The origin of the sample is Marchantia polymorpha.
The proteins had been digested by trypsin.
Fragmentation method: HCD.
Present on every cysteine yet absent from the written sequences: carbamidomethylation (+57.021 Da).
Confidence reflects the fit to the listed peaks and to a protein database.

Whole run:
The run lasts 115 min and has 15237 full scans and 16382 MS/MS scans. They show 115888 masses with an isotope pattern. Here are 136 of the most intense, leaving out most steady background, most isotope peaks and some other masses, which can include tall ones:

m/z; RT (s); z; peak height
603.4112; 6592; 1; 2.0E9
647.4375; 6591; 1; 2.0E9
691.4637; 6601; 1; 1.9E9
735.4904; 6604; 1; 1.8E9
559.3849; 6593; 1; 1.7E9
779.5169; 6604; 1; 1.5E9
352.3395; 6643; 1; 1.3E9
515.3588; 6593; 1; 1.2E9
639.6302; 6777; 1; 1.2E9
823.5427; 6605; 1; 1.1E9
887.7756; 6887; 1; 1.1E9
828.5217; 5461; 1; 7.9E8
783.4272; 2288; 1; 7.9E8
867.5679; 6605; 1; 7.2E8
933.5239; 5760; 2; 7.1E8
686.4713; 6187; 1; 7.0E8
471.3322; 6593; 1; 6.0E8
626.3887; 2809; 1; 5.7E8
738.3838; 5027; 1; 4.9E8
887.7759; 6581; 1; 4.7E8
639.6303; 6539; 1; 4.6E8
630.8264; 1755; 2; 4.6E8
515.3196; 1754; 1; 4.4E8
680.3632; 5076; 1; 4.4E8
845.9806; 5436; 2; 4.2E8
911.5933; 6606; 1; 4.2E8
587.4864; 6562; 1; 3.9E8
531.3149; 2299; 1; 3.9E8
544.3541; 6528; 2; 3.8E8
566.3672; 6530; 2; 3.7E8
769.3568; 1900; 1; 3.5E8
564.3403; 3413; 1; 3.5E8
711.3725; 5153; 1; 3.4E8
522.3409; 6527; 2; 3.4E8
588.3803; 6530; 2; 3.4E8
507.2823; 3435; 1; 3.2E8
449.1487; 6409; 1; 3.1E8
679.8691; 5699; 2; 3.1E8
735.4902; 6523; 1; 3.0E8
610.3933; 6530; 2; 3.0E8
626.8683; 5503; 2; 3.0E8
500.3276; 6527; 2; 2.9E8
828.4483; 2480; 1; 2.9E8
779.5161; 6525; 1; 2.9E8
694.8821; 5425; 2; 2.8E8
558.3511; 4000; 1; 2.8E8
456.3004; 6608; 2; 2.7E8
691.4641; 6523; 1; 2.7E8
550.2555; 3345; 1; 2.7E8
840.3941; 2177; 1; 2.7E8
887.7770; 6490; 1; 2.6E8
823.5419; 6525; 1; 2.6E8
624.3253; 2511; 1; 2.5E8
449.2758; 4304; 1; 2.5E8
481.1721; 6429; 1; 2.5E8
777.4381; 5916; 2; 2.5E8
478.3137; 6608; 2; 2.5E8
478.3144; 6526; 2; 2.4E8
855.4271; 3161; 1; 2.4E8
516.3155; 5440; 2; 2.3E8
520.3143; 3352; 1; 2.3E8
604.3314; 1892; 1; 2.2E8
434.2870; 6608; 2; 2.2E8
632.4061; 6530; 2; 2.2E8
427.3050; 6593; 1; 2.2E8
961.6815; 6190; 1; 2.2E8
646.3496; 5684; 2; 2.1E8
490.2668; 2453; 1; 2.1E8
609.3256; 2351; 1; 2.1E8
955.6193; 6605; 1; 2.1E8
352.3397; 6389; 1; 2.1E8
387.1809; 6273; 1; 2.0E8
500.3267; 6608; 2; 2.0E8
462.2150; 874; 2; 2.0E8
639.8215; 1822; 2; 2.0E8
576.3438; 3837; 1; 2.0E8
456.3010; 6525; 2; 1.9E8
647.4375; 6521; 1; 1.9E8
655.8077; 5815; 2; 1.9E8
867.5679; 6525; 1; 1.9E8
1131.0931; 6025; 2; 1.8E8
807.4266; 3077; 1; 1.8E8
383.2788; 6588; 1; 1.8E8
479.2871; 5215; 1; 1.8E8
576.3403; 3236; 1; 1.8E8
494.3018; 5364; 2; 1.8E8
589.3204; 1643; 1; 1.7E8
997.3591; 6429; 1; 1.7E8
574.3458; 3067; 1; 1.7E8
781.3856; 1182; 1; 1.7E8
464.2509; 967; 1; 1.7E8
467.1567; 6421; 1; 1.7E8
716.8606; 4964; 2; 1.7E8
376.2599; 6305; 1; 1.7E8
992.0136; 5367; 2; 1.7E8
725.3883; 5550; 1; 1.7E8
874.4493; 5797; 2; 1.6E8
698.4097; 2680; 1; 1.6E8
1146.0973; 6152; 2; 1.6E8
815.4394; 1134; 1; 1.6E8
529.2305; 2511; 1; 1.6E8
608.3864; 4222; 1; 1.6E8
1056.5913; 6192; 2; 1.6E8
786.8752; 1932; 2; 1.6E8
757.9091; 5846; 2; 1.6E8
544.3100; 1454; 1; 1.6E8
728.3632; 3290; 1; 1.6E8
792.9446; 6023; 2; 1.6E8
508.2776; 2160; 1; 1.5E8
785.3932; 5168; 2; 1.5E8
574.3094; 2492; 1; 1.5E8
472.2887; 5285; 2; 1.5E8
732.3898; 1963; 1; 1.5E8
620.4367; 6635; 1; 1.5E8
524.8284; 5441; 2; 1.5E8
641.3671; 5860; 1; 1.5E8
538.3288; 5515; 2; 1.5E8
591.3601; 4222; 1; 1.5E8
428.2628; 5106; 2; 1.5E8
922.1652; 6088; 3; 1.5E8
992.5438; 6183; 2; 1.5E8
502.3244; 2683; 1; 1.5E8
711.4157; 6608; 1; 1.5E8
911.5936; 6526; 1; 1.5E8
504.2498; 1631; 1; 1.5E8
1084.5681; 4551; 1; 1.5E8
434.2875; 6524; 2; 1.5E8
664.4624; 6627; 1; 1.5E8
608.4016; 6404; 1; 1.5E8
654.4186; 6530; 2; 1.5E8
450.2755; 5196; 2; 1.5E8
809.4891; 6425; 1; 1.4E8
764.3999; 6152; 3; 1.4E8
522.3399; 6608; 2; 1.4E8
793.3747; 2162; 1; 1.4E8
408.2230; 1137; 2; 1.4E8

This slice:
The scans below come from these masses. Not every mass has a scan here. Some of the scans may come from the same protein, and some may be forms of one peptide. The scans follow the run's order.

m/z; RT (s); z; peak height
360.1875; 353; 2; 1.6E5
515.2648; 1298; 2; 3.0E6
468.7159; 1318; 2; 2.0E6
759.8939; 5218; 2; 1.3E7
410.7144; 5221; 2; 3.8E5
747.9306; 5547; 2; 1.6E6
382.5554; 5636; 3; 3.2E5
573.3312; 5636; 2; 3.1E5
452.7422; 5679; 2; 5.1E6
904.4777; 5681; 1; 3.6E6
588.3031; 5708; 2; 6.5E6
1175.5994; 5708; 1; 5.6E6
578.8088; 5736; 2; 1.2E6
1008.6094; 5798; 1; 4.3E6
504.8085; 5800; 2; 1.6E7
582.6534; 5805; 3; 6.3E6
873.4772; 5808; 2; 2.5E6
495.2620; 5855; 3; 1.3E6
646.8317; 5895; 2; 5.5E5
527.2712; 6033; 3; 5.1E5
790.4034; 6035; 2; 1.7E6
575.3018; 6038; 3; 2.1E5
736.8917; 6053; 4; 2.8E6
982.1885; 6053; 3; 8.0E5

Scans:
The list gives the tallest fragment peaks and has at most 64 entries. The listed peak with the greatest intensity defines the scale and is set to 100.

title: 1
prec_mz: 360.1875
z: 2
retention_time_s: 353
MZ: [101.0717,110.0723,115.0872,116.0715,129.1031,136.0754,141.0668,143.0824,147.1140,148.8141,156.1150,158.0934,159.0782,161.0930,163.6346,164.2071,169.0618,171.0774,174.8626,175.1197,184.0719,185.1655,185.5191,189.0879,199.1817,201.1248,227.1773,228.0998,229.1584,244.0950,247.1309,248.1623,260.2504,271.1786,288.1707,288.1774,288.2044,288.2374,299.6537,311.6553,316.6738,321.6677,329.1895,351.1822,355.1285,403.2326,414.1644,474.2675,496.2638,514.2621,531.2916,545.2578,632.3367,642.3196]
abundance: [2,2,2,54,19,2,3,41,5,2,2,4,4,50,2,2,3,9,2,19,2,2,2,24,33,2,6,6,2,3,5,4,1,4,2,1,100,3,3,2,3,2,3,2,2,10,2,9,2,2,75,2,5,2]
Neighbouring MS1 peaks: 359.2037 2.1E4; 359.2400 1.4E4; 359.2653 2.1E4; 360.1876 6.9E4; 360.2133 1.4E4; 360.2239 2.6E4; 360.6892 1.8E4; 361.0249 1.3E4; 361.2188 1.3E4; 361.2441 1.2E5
Proposed sequence: STGADIR
Certainty: very strong, 99%
Matched peaks:
ion	m/z
y(2)	288.2044
y(5)	531.2916
a(2)	161.0930
b(2)	189.0879
y(1)	175.1197
y(3)	403.2326
y(4)	474.2675
b(2)-H2O	171.0774
b(3)-H2O	228.0998
y(6)	632.3367
y(1)-NH3	158.0934
y(2)-NH3	271.1786
internal TG	159.0782
internal TG-H2O	141.0668
internal GAD	244.0950
y(6)(2+)	316.6738
b(5)-H2O	414.1644
y(5)-NH3	514.2621
precursor-H2O(2+)	351.1822
b(6)	545.2578

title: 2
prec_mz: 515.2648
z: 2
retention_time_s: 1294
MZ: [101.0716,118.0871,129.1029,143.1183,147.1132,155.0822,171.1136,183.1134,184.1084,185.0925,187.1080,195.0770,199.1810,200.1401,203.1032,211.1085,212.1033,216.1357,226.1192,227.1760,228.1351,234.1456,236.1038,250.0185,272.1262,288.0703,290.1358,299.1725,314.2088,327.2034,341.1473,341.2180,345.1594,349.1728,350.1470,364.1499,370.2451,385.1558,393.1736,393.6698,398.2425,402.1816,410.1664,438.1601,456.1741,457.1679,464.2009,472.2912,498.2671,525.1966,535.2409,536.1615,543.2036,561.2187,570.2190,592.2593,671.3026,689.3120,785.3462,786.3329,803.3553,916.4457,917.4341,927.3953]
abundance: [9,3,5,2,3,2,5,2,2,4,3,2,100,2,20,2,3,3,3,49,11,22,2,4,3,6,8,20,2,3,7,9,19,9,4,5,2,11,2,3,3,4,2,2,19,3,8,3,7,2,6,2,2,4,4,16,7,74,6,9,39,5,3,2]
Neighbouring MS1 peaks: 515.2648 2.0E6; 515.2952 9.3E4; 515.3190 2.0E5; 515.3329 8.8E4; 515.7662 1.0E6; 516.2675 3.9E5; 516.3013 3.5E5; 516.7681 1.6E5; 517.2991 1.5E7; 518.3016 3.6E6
Proposed sequence: IINPGADDSK
Certainty: very strong, 99%
Matched peaks:
ion	m/z
a(2)	199.1810
y(7)	689.3120
b(2)	227.1760
y(8)	803.3553
y(2)	234.1456
y(7)(2+)	345.1594
internal PGADD	456.1741
y(6)	592.2593
internal IN	228.1351
y(8)-NH3	786.3329
b(3)	341.2180
y(3)	349.1728
y(4)	464.2009
internal PGAD	341.1473
y(7)-H2O	671.3026
y(8)-H2O	785.3462
y(5)	535.2409
y(9)	916.4457
y(1)-H2O	129.1029
y(8)(2+)	402.1816
internal NP	212.1033
internal PGA	226.1192
y(1)	147.1132
y(8)-NH3(2+)	393.6698
y(2)-H2O	216.1357
internal PGADDS	543.2036
internal NP-CO	184.1084
y(8)-H2O(2+)	393.1736
internal IN-CO	200.1401
internal PG	155.0822

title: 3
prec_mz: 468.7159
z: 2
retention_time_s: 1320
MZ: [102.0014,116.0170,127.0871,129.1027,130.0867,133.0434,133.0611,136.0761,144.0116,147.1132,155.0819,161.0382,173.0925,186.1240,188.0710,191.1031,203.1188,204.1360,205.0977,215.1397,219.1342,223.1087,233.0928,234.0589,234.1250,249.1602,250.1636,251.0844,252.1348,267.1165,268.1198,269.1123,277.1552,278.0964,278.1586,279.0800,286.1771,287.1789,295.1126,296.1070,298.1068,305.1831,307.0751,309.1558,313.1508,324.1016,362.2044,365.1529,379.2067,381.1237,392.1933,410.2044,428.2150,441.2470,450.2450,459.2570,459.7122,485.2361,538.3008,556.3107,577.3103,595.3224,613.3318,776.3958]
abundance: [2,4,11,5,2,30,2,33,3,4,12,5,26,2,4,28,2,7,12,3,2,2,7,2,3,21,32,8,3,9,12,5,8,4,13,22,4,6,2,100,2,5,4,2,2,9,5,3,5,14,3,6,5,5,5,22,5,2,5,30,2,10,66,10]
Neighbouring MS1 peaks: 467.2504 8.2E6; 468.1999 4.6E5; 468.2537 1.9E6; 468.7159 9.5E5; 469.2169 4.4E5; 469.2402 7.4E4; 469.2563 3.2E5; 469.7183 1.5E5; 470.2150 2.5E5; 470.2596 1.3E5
Proposed sequence: CYGPPGTGK
Certainty: very strong, 99%
Matched peaks:
ion	m/z
a(2)	296.1070
y(7)	613.3318
immonium Y	136.0761
y(6)	556.3107
a(1)	133.0434
y(4)-NH3(2+)	173.0925
y(5)	459.2570
b(3)	381.1237
internal GP	155.0819
internal GP-CO	127.0871
y(8)	776.3958
y(7)-H2O	595.3224
b(2)	324.1016
y(2)	204.1360
internal PPGTG	410.2044
y(3)	305.1831
y(6)-H2O	538.3008
y(4)	362.2044
y(1)-H2O	129.1027
y(5)-H2O	441.2470
precursor-H2O(2+)	459.7122
y(1)	147.1132
internal GPP	252.1348
y(1)-NH3	130.0867
y(2)-H2O	186.1240
internal GPPG	309.1558
internal PGTG	313.1508

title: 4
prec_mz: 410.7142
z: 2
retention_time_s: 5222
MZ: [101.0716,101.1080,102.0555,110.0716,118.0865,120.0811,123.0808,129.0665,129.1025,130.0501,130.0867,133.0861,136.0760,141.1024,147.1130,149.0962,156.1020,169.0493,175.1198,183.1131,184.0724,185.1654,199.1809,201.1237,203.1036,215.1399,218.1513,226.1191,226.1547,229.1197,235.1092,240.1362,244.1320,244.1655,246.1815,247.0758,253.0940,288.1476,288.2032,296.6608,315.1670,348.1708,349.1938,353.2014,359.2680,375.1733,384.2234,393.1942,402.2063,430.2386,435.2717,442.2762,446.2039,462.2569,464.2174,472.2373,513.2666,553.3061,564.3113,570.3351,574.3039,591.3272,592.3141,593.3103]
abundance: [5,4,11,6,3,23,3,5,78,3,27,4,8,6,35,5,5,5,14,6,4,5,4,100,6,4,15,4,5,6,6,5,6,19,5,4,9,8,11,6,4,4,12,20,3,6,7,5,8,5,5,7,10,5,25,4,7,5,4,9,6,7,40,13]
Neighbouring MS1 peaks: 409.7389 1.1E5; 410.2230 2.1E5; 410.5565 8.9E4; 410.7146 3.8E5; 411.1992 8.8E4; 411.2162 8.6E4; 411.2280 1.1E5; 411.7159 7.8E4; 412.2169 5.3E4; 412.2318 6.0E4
Proposed sequence: DIKDMAK
Certainty: very strong, 99%
Matched peaks:
ion	m/z
a(2)	201.1237
y(1)-H2O	129.1025
y(5)	592.3141
y(1)	147.1130
y(1)-NH3	130.0867
y(4)	464.2174
y(6)(2+)	353.2014
y(2)	218.1513
y(3)	349.1938
y(4)-H2O	446.2039
y(5)-NH3(2+)	288.1476
precursor-NH3(2+)	402.2063
y(5)(2+)	296.6608
y(5)-H2O	574.3039
internal KDM	375.1733
internal KD	244.1320
b(2)	229.1197
immonium K	101.1080
b(4)	472.2373
internal DM	247.0758

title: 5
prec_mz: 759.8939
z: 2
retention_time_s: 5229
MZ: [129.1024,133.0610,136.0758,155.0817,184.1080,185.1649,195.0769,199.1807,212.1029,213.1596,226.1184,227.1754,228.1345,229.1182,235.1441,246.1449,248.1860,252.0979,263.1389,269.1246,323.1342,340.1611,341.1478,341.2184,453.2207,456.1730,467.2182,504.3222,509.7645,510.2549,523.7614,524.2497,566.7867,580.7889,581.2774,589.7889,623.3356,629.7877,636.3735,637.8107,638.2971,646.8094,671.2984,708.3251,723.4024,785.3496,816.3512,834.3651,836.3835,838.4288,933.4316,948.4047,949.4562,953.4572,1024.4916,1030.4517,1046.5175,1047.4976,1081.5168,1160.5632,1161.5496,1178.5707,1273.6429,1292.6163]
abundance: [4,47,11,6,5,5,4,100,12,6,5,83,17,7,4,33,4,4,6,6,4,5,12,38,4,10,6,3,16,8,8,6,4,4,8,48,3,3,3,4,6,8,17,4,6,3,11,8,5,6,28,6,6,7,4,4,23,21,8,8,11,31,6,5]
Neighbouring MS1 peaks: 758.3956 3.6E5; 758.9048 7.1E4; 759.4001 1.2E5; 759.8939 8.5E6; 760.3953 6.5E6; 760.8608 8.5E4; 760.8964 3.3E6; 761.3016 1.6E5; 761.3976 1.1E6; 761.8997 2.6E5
Against scan 2, the neutral mass is about 489.26 Da heavier. Shared peaks include scan 2's b(2) and b(3). Moved by the same mass: that scan's y(1) to 636.3735 (y(5) here), y(2) to 723.4024 (y(6) here), y(3) to 838.4288 (y(7) here), y(4) to 953.4572 (y(8) here), y(5) to 1024.4916 (y(9) here).
Proposed sequence: IINPGADDSKYVIN
Certainty: very strong, 99%
Matched peaks:
ion	m/z
a(2)	199.1807
b(2)	227.1754
y(11)(2+)	589.7889
y(1)	133.0610
b(3)	341.2184
y(2)	246.1449
y(11)	1178.5707
y(2)-H2O	228.1345
internal NP	212.1029
internal PGAD	341.1478
immonium Y	136.0758
y(11)-NH3	1161.5496
internal PGADD	456.1730
y(10)	1081.5168
y(12)(2+)	646.8094
y(11)-H2O	1160.5632
y(11)-NH3(2+)	581.2774
y(8)	953.4572
y(2)-NH3	229.1182
internal NPG	269.1246
b(12)	1273.6429
y(6)	723.4024
y(12)-NH3(2+)	638.2971
internal PG	155.0817
internal YV	263.1389
internal VI	213.1596
y(7)	838.4288
y(12)	1292.6163
internal VI-CO	185.1649
internal PGA	226.1184
internal NP-CO	184.1080
internal NPGA	340.1611
y(11)-H2O(2+)	580.7889
y(9)	1024.4916
internal YV-CO	235.1441
y(12)-H2O(2+)	637.8107
y(5)	636.3735
internal KYVI	504.3222

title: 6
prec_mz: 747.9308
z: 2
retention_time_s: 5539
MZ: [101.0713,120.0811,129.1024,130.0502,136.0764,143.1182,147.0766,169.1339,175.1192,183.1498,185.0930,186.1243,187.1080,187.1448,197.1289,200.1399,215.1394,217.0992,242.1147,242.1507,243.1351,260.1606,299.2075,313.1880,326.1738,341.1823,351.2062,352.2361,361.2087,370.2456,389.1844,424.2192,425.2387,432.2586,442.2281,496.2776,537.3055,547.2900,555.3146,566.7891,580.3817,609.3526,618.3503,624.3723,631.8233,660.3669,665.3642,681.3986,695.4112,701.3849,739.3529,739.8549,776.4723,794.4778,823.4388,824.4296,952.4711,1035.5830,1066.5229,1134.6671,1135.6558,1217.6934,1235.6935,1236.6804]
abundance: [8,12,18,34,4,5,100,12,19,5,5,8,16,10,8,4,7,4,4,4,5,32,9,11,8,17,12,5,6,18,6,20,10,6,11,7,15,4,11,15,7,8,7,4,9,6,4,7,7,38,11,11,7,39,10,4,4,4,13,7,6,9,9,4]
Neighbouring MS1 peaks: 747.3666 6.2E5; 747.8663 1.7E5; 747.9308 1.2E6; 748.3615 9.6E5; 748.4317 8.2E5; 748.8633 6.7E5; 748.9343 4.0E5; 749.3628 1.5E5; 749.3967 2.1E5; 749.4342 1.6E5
Proposed sequence: IGKAPIDVPSGVTIQ
Certainty: very strong, 99%
Matched peaks:
ion	m/z
y(1)	147.0766
b(8)	794.4778
y(7)	701.3849
y(1)-NH3	130.0502
y(2)	260.1606
b(4)	370.2456
internal VPSG	341.1823
internal VP-CO	169.1339
internal PSGVT	442.2281
internal PSGVTI	555.3146
internal TI-CO	187.1448
internal PIDV	425.2387
b(3)	299.2075
b(13)-H2O	1217.6934
b(13)	1235.6935
internal GK	186.1243
internal PID	326.1738
b(13)-H2O(2+)	609.3526
internal VP	197.1289
immonium Q	101.0713
b(7)	695.4112
b(6)	580.3817
b(13)(2+)	618.3503
internal TI	215.1394
b(8)-H2O	776.4723
y(3)	361.2087
y(2)-NH3	243.1351
internal PS	185.0930
a(2)	143.1182
b(4)-H2O	352.2361
y(2)-H2O	242.1507
internal PSG	242.1147
internal KA	200.1399
b(11)	1035.5830

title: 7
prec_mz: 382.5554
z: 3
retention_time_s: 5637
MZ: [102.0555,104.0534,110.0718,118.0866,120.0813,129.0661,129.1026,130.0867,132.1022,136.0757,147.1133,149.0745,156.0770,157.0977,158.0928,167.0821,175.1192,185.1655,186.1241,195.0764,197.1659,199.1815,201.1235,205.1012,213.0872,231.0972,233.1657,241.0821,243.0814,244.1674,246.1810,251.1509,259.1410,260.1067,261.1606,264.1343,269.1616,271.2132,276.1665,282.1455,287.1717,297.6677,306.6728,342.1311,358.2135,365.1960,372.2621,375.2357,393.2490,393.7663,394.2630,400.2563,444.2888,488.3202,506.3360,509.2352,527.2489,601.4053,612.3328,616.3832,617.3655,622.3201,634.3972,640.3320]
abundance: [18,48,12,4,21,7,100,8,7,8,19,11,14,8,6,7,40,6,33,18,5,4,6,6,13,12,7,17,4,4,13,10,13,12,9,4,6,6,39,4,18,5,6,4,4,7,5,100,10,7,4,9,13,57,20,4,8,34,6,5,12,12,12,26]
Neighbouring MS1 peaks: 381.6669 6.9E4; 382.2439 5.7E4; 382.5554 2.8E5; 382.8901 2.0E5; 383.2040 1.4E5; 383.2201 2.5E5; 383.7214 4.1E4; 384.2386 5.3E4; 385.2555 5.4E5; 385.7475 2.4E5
Proposed sequence: EETGKIIVTR
Certainty: very strong, 99%
Matched peaks:
ion	m/z
y(3)	375.2357
y(4)	488.3202
y(1)	175.1192
y(2)	276.1665
y(5)	601.4053
internal GK	186.1241
b(6)-H2O	640.3320
internal TGK	287.1717
a(1)	102.0555
b(2)-H2O	241.0821
y(2)-NH3	259.1410
y(8)(2+)	444.2888
a(2)	231.0972
internal TGKI	400.2563
b(5)-H2O	527.2489
y(7)(2+)	393.7663
internal VT	201.1235
y(1)-NH3	158.0928
internal TGK-H2O	269.1616
b(3)-H2O	342.1311
y(3)-NH3	358.2135

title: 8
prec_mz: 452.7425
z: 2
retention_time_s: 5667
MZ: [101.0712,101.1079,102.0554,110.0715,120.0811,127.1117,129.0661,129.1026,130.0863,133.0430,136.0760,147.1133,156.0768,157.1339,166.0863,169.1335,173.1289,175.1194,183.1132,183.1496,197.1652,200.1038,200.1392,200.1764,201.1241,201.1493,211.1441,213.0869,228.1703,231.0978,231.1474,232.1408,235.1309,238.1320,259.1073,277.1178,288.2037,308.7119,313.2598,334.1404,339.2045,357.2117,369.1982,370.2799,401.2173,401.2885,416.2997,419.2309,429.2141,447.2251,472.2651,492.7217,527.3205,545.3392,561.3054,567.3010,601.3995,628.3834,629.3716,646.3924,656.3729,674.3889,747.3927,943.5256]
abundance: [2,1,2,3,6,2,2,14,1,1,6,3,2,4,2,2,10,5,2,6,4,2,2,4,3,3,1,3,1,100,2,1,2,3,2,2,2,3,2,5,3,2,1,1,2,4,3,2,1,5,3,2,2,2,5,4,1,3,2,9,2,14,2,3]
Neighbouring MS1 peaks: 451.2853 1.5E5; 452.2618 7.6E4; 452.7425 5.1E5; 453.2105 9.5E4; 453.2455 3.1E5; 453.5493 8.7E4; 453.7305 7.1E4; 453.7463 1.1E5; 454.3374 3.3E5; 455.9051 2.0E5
Proposed sequence: KVEFGLPD
Certainty: strong, 90%
Matched peaks:
ion	m/z
y(2)	231.0978
b(6)	674.3889
a(6)	646.3924
immonium F	120.0811
internal EFGL	447.2251
internal EFG	334.1404
b(5)	561.3054
a(2)	200.1764
b(3)-H2O	339.2045
y(2)-H2O	213.0869
b(3)	357.2117
b(6)-H2O	656.3729
internal EF	277.1178
immonium E	102.0554
internal EF-H2O	259.1073
b(2)-NH3	211.1441
a(1)	101.1079
b(2)	228.1703

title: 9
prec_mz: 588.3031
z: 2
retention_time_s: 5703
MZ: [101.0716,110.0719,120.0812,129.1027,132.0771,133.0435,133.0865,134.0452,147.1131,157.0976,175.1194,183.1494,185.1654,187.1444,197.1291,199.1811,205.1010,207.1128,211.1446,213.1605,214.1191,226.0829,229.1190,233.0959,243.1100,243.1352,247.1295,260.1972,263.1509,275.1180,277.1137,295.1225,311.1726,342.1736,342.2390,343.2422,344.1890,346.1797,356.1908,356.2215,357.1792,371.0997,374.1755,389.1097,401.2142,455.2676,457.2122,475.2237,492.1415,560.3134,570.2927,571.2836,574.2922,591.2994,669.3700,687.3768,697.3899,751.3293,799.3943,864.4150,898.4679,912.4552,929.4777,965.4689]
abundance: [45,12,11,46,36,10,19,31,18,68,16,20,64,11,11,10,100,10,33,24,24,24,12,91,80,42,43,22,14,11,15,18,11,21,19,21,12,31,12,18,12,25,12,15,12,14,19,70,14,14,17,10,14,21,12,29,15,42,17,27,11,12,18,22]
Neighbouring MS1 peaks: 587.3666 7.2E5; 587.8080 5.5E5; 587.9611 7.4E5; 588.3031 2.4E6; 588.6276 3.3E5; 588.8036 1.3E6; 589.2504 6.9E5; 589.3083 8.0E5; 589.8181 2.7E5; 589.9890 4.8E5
Proposed sequence: TMLEIVNQLD
Certainty: very strong, 99%
Matched peaks:
ion	m/z
a(2)	205.1010
b(2)	233.0959
b(4)	475.2237
immonium Q	101.0716
y(2)	247.1295
b(3)	346.1797
y(1)	134.0452
b(6)	687.3768
b(4)-H2O	457.2122
b(8)	929.4777
internal LEI	356.2215
b(5)-H2O	570.2927
internal MLE	374.1755
b(8)-NH3	912.4552
internal NQL	356.1908
y(2)-H2O	229.1190
b(6)-H2O	669.3700
y(3)-H2O	357.1792

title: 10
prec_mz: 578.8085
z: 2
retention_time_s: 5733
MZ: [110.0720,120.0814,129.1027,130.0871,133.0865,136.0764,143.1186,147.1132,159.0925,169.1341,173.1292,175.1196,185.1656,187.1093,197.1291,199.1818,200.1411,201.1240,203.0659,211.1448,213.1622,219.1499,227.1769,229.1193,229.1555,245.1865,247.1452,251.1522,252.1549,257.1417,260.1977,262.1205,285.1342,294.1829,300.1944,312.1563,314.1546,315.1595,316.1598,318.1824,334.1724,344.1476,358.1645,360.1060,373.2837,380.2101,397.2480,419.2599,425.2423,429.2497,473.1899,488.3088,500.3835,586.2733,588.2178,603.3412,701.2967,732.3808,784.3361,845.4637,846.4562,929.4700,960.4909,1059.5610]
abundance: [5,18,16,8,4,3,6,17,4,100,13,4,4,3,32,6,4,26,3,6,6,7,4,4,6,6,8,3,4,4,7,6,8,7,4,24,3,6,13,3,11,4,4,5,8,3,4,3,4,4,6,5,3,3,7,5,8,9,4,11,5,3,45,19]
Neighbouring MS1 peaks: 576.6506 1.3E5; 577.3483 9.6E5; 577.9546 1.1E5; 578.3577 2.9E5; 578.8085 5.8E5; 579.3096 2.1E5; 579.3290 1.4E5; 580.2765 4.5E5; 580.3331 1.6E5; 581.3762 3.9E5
Proposed sequence: PVDIEDDLLK
Certainty: very strong, 99%
Matched peaks:
ion	m/z
a(2)	169.1341
y(8)	960.4909
b(2)	197.1291
internal DI-CO	201.1240
b(3)	312.1563
y(9)	1059.5610
y(1)	147.1132
y(1)-H2O	129.1027
y(7)	845.4637
y(6)	732.3808
y(1)-NH3	130.0871
y(3)	373.2837
y(2)	260.1977
internal DIED	473.1899
internal LL-CO	199.1818
y(5)	603.3412
internal EDD	360.1060
y(4)	488.3088
a(4)	397.2480
internal DI	229.1193
internal LL	227.1769
b(7)	784.3361
internal DIE	358.1645
b(4)	425.2423
internal DDL	344.1476

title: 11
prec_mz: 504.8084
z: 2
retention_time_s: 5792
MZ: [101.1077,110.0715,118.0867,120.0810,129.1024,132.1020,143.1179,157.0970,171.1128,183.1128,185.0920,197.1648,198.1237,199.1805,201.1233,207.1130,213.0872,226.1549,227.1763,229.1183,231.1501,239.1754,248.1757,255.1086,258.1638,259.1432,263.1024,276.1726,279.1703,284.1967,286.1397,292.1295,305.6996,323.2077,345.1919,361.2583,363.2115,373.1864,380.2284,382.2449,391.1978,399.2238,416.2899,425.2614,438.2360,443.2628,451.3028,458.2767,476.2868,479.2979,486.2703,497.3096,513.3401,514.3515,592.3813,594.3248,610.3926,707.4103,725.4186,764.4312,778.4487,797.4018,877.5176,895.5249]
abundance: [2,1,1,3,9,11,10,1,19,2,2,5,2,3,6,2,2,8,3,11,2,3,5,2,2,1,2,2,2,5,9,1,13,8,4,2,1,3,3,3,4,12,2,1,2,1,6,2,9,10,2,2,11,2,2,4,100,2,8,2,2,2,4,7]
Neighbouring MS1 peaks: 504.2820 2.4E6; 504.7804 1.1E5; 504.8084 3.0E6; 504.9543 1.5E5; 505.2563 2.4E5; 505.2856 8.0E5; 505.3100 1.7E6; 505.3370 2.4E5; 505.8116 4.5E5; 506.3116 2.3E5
Proposed sequence: LGIDPPKGVL
Certainty: very strong, 99%
Matched peaks:
ion	m/z
y(6)	610.3926
b(2)	171.1128
y(6)(2+)	305.6996
b(4)	399.2238
y(1)	132.1020
internal ID	229.1183
y(5)	513.3401
a(2)	143.1179
internal PPKGV	479.2979
internal GV-CO	129.1024
internal GID	286.1397
internal PK	226.1549
y(7)	725.4186
internal PPK	323.2077
y(9)	895.5249
internal ID-CO	201.1233
b(3)	284.1967
b(9)	877.5176
internal PPKG	380.2284
internal PKGV	382.2449
b(8)	778.4487
immonium K	101.1077
y(4)	416.2899
internal DP	213.0872
internal DPPK	438.2360
internal DP-CO	185.0920
y(7)-H2O	707.4103
y(7)(2+)	363.2115
internal GV	157.0970

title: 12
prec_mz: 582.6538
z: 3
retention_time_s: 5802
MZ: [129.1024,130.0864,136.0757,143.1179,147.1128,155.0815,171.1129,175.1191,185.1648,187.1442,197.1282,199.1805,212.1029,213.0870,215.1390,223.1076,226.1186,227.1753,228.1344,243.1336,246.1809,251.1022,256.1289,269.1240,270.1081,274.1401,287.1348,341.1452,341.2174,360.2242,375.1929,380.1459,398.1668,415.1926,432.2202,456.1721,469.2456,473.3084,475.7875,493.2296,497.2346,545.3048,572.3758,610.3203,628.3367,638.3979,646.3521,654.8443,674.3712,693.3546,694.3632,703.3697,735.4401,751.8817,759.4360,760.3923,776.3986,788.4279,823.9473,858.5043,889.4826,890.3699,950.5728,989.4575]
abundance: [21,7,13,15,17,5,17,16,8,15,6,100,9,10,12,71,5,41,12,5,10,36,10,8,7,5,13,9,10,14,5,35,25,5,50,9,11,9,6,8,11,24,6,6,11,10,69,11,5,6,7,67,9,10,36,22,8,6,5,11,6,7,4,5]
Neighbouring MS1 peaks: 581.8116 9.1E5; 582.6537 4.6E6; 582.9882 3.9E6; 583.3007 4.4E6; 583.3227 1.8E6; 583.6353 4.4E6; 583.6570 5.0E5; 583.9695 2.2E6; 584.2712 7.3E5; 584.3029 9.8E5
Compared with scan 5, the neutral mass is about 227.17 Da heavier. Recurring here: that scan's b(2) and b(3). Shifted by that mass, divided by the ion's charge: that scan's y(1) to 360.2242 (y(3) here), y(2) to 473.3084 (y(4) here), y(6) to 950.5728 (y(8) here), y(11)(2+) to 703.3697 (y(13)(2+) here), y(12)(2+) to 760.3923 (y(14)(2+) here).
Proposed sequence: IINPGADDSKYVINVK
Certainty: very strong, 99%
Matched peaks:
ion	m/z
a(2)	199.1805
y(13)(2+)	703.3697
b(2)	227.1753
y(14)(2+)	760.3923
y(1)-H2O	129.1024
y(1)	147.1128
y(3)	360.2242
immonium Y	136.0757
y(12)(2+)	654.8443
y(13)(3+)	469.2456
y(2)	246.1809
y(14)-NH3(2+)	751.8817
b(3)	341.2174
y(4)	473.3084
internal PGAD	341.1452
y(6)	735.4401
internal PGADD	456.1721
internal NPG	269.1240
y(1)-NH3	130.0864
y(13)-H2O(2+)	694.3632
y(8)(2+)	475.7875
y(5)	572.3758
internal PGA	226.1186
y(8)	950.5728
Probably co-isolated: SYELPDGQVITIGAER, 3+, precursor 583.30. Ions: y(1) 175.1191, b(2) 251.1022, b(3) 380.1459, y(4) 432.2202, b(4) 493.2296, y(5) 545.3048, y(6) 646.3521, y(7) 759.4360, y(8) 858.5043, b(9) 989.4575

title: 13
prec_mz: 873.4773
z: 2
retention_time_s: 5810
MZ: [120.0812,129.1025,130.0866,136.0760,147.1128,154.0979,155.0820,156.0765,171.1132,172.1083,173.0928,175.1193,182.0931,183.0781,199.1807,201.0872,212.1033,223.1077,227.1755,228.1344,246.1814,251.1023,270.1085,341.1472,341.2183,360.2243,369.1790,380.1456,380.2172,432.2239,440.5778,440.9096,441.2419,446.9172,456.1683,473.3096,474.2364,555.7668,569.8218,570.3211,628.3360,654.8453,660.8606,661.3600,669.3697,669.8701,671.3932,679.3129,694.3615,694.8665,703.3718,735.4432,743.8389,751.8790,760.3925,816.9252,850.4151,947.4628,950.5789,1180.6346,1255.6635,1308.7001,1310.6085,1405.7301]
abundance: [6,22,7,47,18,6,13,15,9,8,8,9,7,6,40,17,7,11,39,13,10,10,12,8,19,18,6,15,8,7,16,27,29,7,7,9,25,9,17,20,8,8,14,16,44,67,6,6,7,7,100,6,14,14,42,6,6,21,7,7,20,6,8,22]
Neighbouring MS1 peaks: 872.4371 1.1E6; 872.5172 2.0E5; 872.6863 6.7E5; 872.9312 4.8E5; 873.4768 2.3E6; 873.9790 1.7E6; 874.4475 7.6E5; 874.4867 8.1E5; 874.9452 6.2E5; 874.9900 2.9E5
Same neutral mass as scan 12, at another charge and at about the same time. Recurring here: scan 12's y(2), y(3), y(4), y(6), y(8), y(12)(2+), y(13)(2+) and y(14)(2+).
Proposed sequence: IINPGADDSKYVINVK
Certainty: very strong, 99%
Matched peaks:
ion	m/z
y(13)(2+)	703.3718
immonium Y	136.0760
y(14)(2+)	760.3925
a(2)	199.1807
b(2)	227.1755
y(13)	1405.7301
y(1)-H2O	129.1025
b(3)	341.2183
y(1)	147.1128
y(3)	360.2243
y(14)-NH3(2+)	751.8790
internal PG	155.0820
internal IN	228.1344
y(2)	246.1814
y(4)	473.3096
internal PGAD	341.1472
y(12)(2+)	654.8453
y(8)	950.5789
y(1)-NH3	130.0866
y(10)	1180.6346
y(13)-H2O(2+)+i	694.8665
y(13)-H2O(2+)	694.3615
internal NP	212.1033
y(15)(2+)	816.9252
y(6)	735.4432

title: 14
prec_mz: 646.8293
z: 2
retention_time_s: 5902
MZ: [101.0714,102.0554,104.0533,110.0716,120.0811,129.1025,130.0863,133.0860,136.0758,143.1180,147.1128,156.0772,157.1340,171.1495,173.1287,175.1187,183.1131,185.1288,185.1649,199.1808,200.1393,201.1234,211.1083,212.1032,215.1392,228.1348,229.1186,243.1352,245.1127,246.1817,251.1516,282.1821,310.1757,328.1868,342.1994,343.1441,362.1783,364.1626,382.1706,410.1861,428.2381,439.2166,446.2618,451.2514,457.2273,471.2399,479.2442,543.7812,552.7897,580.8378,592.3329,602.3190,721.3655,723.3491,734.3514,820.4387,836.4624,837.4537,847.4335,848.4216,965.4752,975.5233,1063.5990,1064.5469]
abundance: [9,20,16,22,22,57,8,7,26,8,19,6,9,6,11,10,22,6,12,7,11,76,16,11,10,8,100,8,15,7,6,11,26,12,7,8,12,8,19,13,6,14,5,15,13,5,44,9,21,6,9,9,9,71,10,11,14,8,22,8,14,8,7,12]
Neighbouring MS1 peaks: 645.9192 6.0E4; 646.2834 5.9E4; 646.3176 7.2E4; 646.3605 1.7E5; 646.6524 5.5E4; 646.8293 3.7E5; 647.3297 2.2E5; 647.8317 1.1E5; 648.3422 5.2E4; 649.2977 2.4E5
Proposed sequence: EVVELPMLHPE
Certainty: very strong, 99%
Matched peaks:
ion	m/z
b(2)	229.1186
a(2)	201.1234
y(6)	723.3491
internal PMLH	479.2442
b(3)-H2O	310.1757
immonium H	110.0716
a(1)	102.0554
y(3)	382.1706
immonium M	104.0533
b(2)-H2O	211.1083
y(2)	245.1127
b(4)-H2O	439.2166
y(8)	965.4752
b(4)	457.2273
b(3)	328.1868
y(9)	1064.5469
y(6)(2+)	362.1783
internal EL-CO	215.1392
internal EL	243.1352
y(3)-H2O	364.1626
internal VEL	342.1994
internal LH	251.1516

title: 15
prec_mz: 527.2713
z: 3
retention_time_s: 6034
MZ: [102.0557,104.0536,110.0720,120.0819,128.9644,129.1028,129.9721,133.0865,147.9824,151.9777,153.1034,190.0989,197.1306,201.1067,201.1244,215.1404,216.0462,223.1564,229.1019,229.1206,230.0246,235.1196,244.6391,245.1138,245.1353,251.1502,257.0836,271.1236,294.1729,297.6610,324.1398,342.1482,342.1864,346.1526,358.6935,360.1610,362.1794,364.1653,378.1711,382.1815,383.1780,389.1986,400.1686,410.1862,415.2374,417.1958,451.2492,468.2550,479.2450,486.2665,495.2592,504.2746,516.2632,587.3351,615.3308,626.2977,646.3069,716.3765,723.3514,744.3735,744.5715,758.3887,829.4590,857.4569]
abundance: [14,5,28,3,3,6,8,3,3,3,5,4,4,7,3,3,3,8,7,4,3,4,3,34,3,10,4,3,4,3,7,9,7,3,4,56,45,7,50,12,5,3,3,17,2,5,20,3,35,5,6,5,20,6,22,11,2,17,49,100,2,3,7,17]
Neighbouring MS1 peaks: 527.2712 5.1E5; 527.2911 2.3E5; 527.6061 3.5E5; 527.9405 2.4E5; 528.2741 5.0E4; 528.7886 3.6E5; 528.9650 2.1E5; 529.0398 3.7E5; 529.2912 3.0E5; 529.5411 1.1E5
Compared with scan 14, the neutral mass is about 287.15 Da heavier. Recurring here: scan 14's y(2), y(6) and y(6)(2+). Moved by the same mass: scan 14's b(2) to 516.2632 (b(4) here), b(3) to 615.3308 (b(5) here), b(4) to 744.3735 (b(6) here).
Proposed sequence: MREVVELPMLHPE
Certainty: very strong, 99%
Matched peaks:
ion	m/z
b(6)	744.3735
y(6)	723.3514
y(6)(2+)	362.1794
internal PMLH	479.2450
y(2)	245.1138
immonium H	110.0720
b(5)	615.3308
b(4)	516.2632
b(7)	857.4569
y(12)-NH3(2+)	716.3765
immonium E	102.0557
y(5)	626.2977
internal LH	251.1502
internal LH-CO	223.1564
a(7)	829.4590
y(3)-H2O	364.1653
internal LPM	342.1864
internal PM-CO	201.1067
internal PM	229.1019
a(5)	587.3351
y(4)	495.2592
immonium M	104.0536
b(3)	417.1958
internal EV	229.1206
internal HP	235.1196
b(2)-NH3	271.1236
internal EV-CO	201.1244
b(3)-NH3	400.1686
a(3)	389.1986

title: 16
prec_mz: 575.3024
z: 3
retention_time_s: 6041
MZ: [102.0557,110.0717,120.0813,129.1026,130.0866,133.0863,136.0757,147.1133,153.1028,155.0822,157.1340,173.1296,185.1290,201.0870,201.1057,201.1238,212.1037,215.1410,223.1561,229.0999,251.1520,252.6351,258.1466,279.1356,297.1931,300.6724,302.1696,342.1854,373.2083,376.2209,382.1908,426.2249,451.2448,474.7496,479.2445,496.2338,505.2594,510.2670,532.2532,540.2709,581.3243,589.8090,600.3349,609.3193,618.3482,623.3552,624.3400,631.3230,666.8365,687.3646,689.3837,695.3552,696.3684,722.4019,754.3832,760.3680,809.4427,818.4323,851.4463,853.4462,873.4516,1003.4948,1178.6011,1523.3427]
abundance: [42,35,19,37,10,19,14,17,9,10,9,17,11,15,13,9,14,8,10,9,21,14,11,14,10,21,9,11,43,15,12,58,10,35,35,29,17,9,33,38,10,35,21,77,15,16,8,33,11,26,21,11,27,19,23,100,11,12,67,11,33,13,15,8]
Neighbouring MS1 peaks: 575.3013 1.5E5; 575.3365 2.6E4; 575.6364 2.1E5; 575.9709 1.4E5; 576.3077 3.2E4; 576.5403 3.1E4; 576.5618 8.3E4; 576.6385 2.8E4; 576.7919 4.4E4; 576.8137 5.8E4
Proposed sequence: M(+15.99)REVVELPMLHPEK
Certainty: very strong, 99%
Matched peaks:
ion	m/z
b(6)	760.3680
y(7)	851.4463
y(7)(2+)	426.2249
y(3)	373.2083
immonium E	102.0557
y(1)-H2O	129.1026
immonium H	110.0717
internal PMLH	479.2445
b(4)	532.2532
b(5)	631.3230
b(7)	873.4516
b(6)-CH4SO	696.3684
y(6)	754.3832
y(1)	147.1133
y(5)	623.3552
internal MLH	382.1908
internal LPM	342.1854
y(2)-H2O	258.1466
y(1)-NH3	130.0866
y(4)	510.2670

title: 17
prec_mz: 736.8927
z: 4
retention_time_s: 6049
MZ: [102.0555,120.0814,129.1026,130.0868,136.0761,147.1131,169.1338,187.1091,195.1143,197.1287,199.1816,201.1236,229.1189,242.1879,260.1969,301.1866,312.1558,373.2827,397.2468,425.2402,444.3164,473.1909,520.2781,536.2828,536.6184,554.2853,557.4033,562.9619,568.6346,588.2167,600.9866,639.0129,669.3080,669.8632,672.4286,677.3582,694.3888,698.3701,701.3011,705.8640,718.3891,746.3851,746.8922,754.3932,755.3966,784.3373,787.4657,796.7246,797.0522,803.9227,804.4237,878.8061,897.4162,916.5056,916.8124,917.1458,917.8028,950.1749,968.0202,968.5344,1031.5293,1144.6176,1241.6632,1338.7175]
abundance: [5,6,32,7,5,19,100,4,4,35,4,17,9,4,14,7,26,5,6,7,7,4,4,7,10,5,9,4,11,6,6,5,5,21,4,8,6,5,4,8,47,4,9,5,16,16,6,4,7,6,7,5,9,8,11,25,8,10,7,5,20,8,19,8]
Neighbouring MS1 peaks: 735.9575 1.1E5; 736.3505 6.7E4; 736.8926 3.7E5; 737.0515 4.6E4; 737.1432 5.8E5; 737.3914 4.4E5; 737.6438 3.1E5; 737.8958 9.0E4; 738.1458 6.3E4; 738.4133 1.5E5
Relative to scan 10, the neutral mass is about 1787.94 Da heavier. Recurring here: that scan's b(2), b(3), b(4), b(7), y(1), y(2) and y(3).
Proposed sequence: PVDIEDDLLKEKNPPPLDEDDIALLK
Certainty: very strong, 99%
Matched peaks:
ion	m/z
a(2)	169.1338
y(13)(2+)	718.3891
b(2)	197.1287
y(1)-H2O	129.1026
b(3)	312.1558
y(24)(3+)+i	917.1458
y(12)(2+)	669.8632
y(9)	1031.5293
y(11)	1241.6632
y(1)	147.1131
internal DI-CO	201.1236
b(7)	784.3373
b(13)(2+)	755.3966
y(2)	260.1969
b(15)(3+)	568.6346
y(24)(3+)	916.8124
b(14)(3+)+i	536.6184
y(5)	557.4033
internal DI	229.1189
b(8)	897.4162
y(8)	916.5056
y(10)	1144.6176
y(12)	1338.7175
b(21)(3+)+i	797.0522
b(14)(3+)	536.2828
y(17)(2+)	968.0202
y(1)-NH3	130.0868
b(4)	425.2402
y(4)	444.3164
b(14)(2+)+i	804.4237
y(7)	787.4657
b(16)(3+)	600.9866
a(4)	397.2468
b(14)(2+)	803.9227
y(3)	373.2827
b(6)	669.3080
immonium E	102.0555
b(5)	554.2853
b(12)(2+)	698.3701
y(6)	672.4286
internal PP	195.1143
y(2)-H2O	242.1879
b(21)(3+)	796.7246
b(13)-H2O(2+)	746.3851
internal PPPLD	520.2781
internal DIED	473.1909

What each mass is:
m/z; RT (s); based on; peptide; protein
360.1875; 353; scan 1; STGADIR; AAA+ ATPase domain-containing protein (A0A176W1N3)
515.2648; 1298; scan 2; IINPGADDSK; AAA+ ATPase domain-containing protein (A0A176W1N3)
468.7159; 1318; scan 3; CYGPPGTGK; AAA+ ATPase domain-containing protein (A0A176W1N3)
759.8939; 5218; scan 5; IINPGADDSKYVIN; AAA+ ATPase domain-containing protein (A0A176W1N3)
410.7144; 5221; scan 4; DIKDMAK; AAA+ ATPase domain-containing protein (A0A176W1N3)
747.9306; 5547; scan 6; IGKAPIDVPSGVTIQ; Large ribosomal subunit protein uL6c (A0A176WJX4)
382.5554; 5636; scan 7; EETGKIIVTR; Large ribosomal subunit protein uL6c (A0A176WJX4)
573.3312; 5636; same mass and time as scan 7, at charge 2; EETGKIIVTR; Large ribosomal subunit protein uL6c (A0A176WJX4)
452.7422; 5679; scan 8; KVEFGLPD; AAA+ ATPase domain-containing protein (A0A176W1N3)
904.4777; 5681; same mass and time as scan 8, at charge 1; KVEFGLPD; AAA+ ATPase domain-containing protein (A0A176W1N3)
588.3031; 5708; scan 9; TMLEIVNQLD; AAA+ ATPase domain-containing protein (A0A176W1N3)
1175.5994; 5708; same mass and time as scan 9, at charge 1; TMLEIVNQLD; AAA+ ATPase domain-containing protein (A0A176W1N3)
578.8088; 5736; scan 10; PVDIEDDLLK; AAA+ ATPase domain-containing protein (A0A176W1N3)
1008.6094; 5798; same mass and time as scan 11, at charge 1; LGIDPPKGVL; AAA+ ATPase domain-containing protein (A0A176W1N3)
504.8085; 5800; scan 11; LGIDPPKGVL; AAA+ ATPase domain-containing protein (A0A176W1N3)
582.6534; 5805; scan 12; IINPGADDSKYVINVK; AAA+ ATPase domain-containing protein (A0A176W1N3)
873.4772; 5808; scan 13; IINPGADDSKYVINVK; AAA+ ATPase domain-containing protein (A0A176W1N3)
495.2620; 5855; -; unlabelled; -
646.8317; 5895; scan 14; EVVELPMLHPE; AAA+ ATPase domain-containing protein (A0A176W1N3)
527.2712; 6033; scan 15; MREVVELPMLHPE; AAA+ ATPase domain-containing protein (A0A176W1N3)
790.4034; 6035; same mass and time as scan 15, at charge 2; MREVVELPMLHPE; AAA+ ATPase domain-containing protein (A0A176W1N3)
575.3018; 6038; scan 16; M(+15.99)REVVELPMLHPEK; AAA+ ATPase domain-containing protein (A0A176W1N3)
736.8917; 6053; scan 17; PVDIEDDLLKEKNPPPLDEDDIALLK; AAA+ ATPase domain-containing protein (A0A176W1N3)
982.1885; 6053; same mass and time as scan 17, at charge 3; PVDIEDDLLKEKNPPPLDEDDIALLK; AAA+ ATPase domain-containing protein (A0A176W1N3)

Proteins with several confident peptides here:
- Scans 1, 2, 3, 4, 5, 8, 9, 10, 11, 12, 13, 14, 15, 16 and 17: 14 peptides of AAA+ ATPase domain-containing protein (AXG93_4324s1190, A0A176W1N3). These scans cover residues 2-27, 44-50, 94-109, 180-193, 197-215, 291-300, 333-340 and 373-379 of its 426 residues.
- Scans 6 and 7: 2 peptides of Large ribosomal subunit protein uL6c (AXG93_4773s1370, A0A176WJX4). These scans cover residues 67-81 and 109-118 of its 244 residues.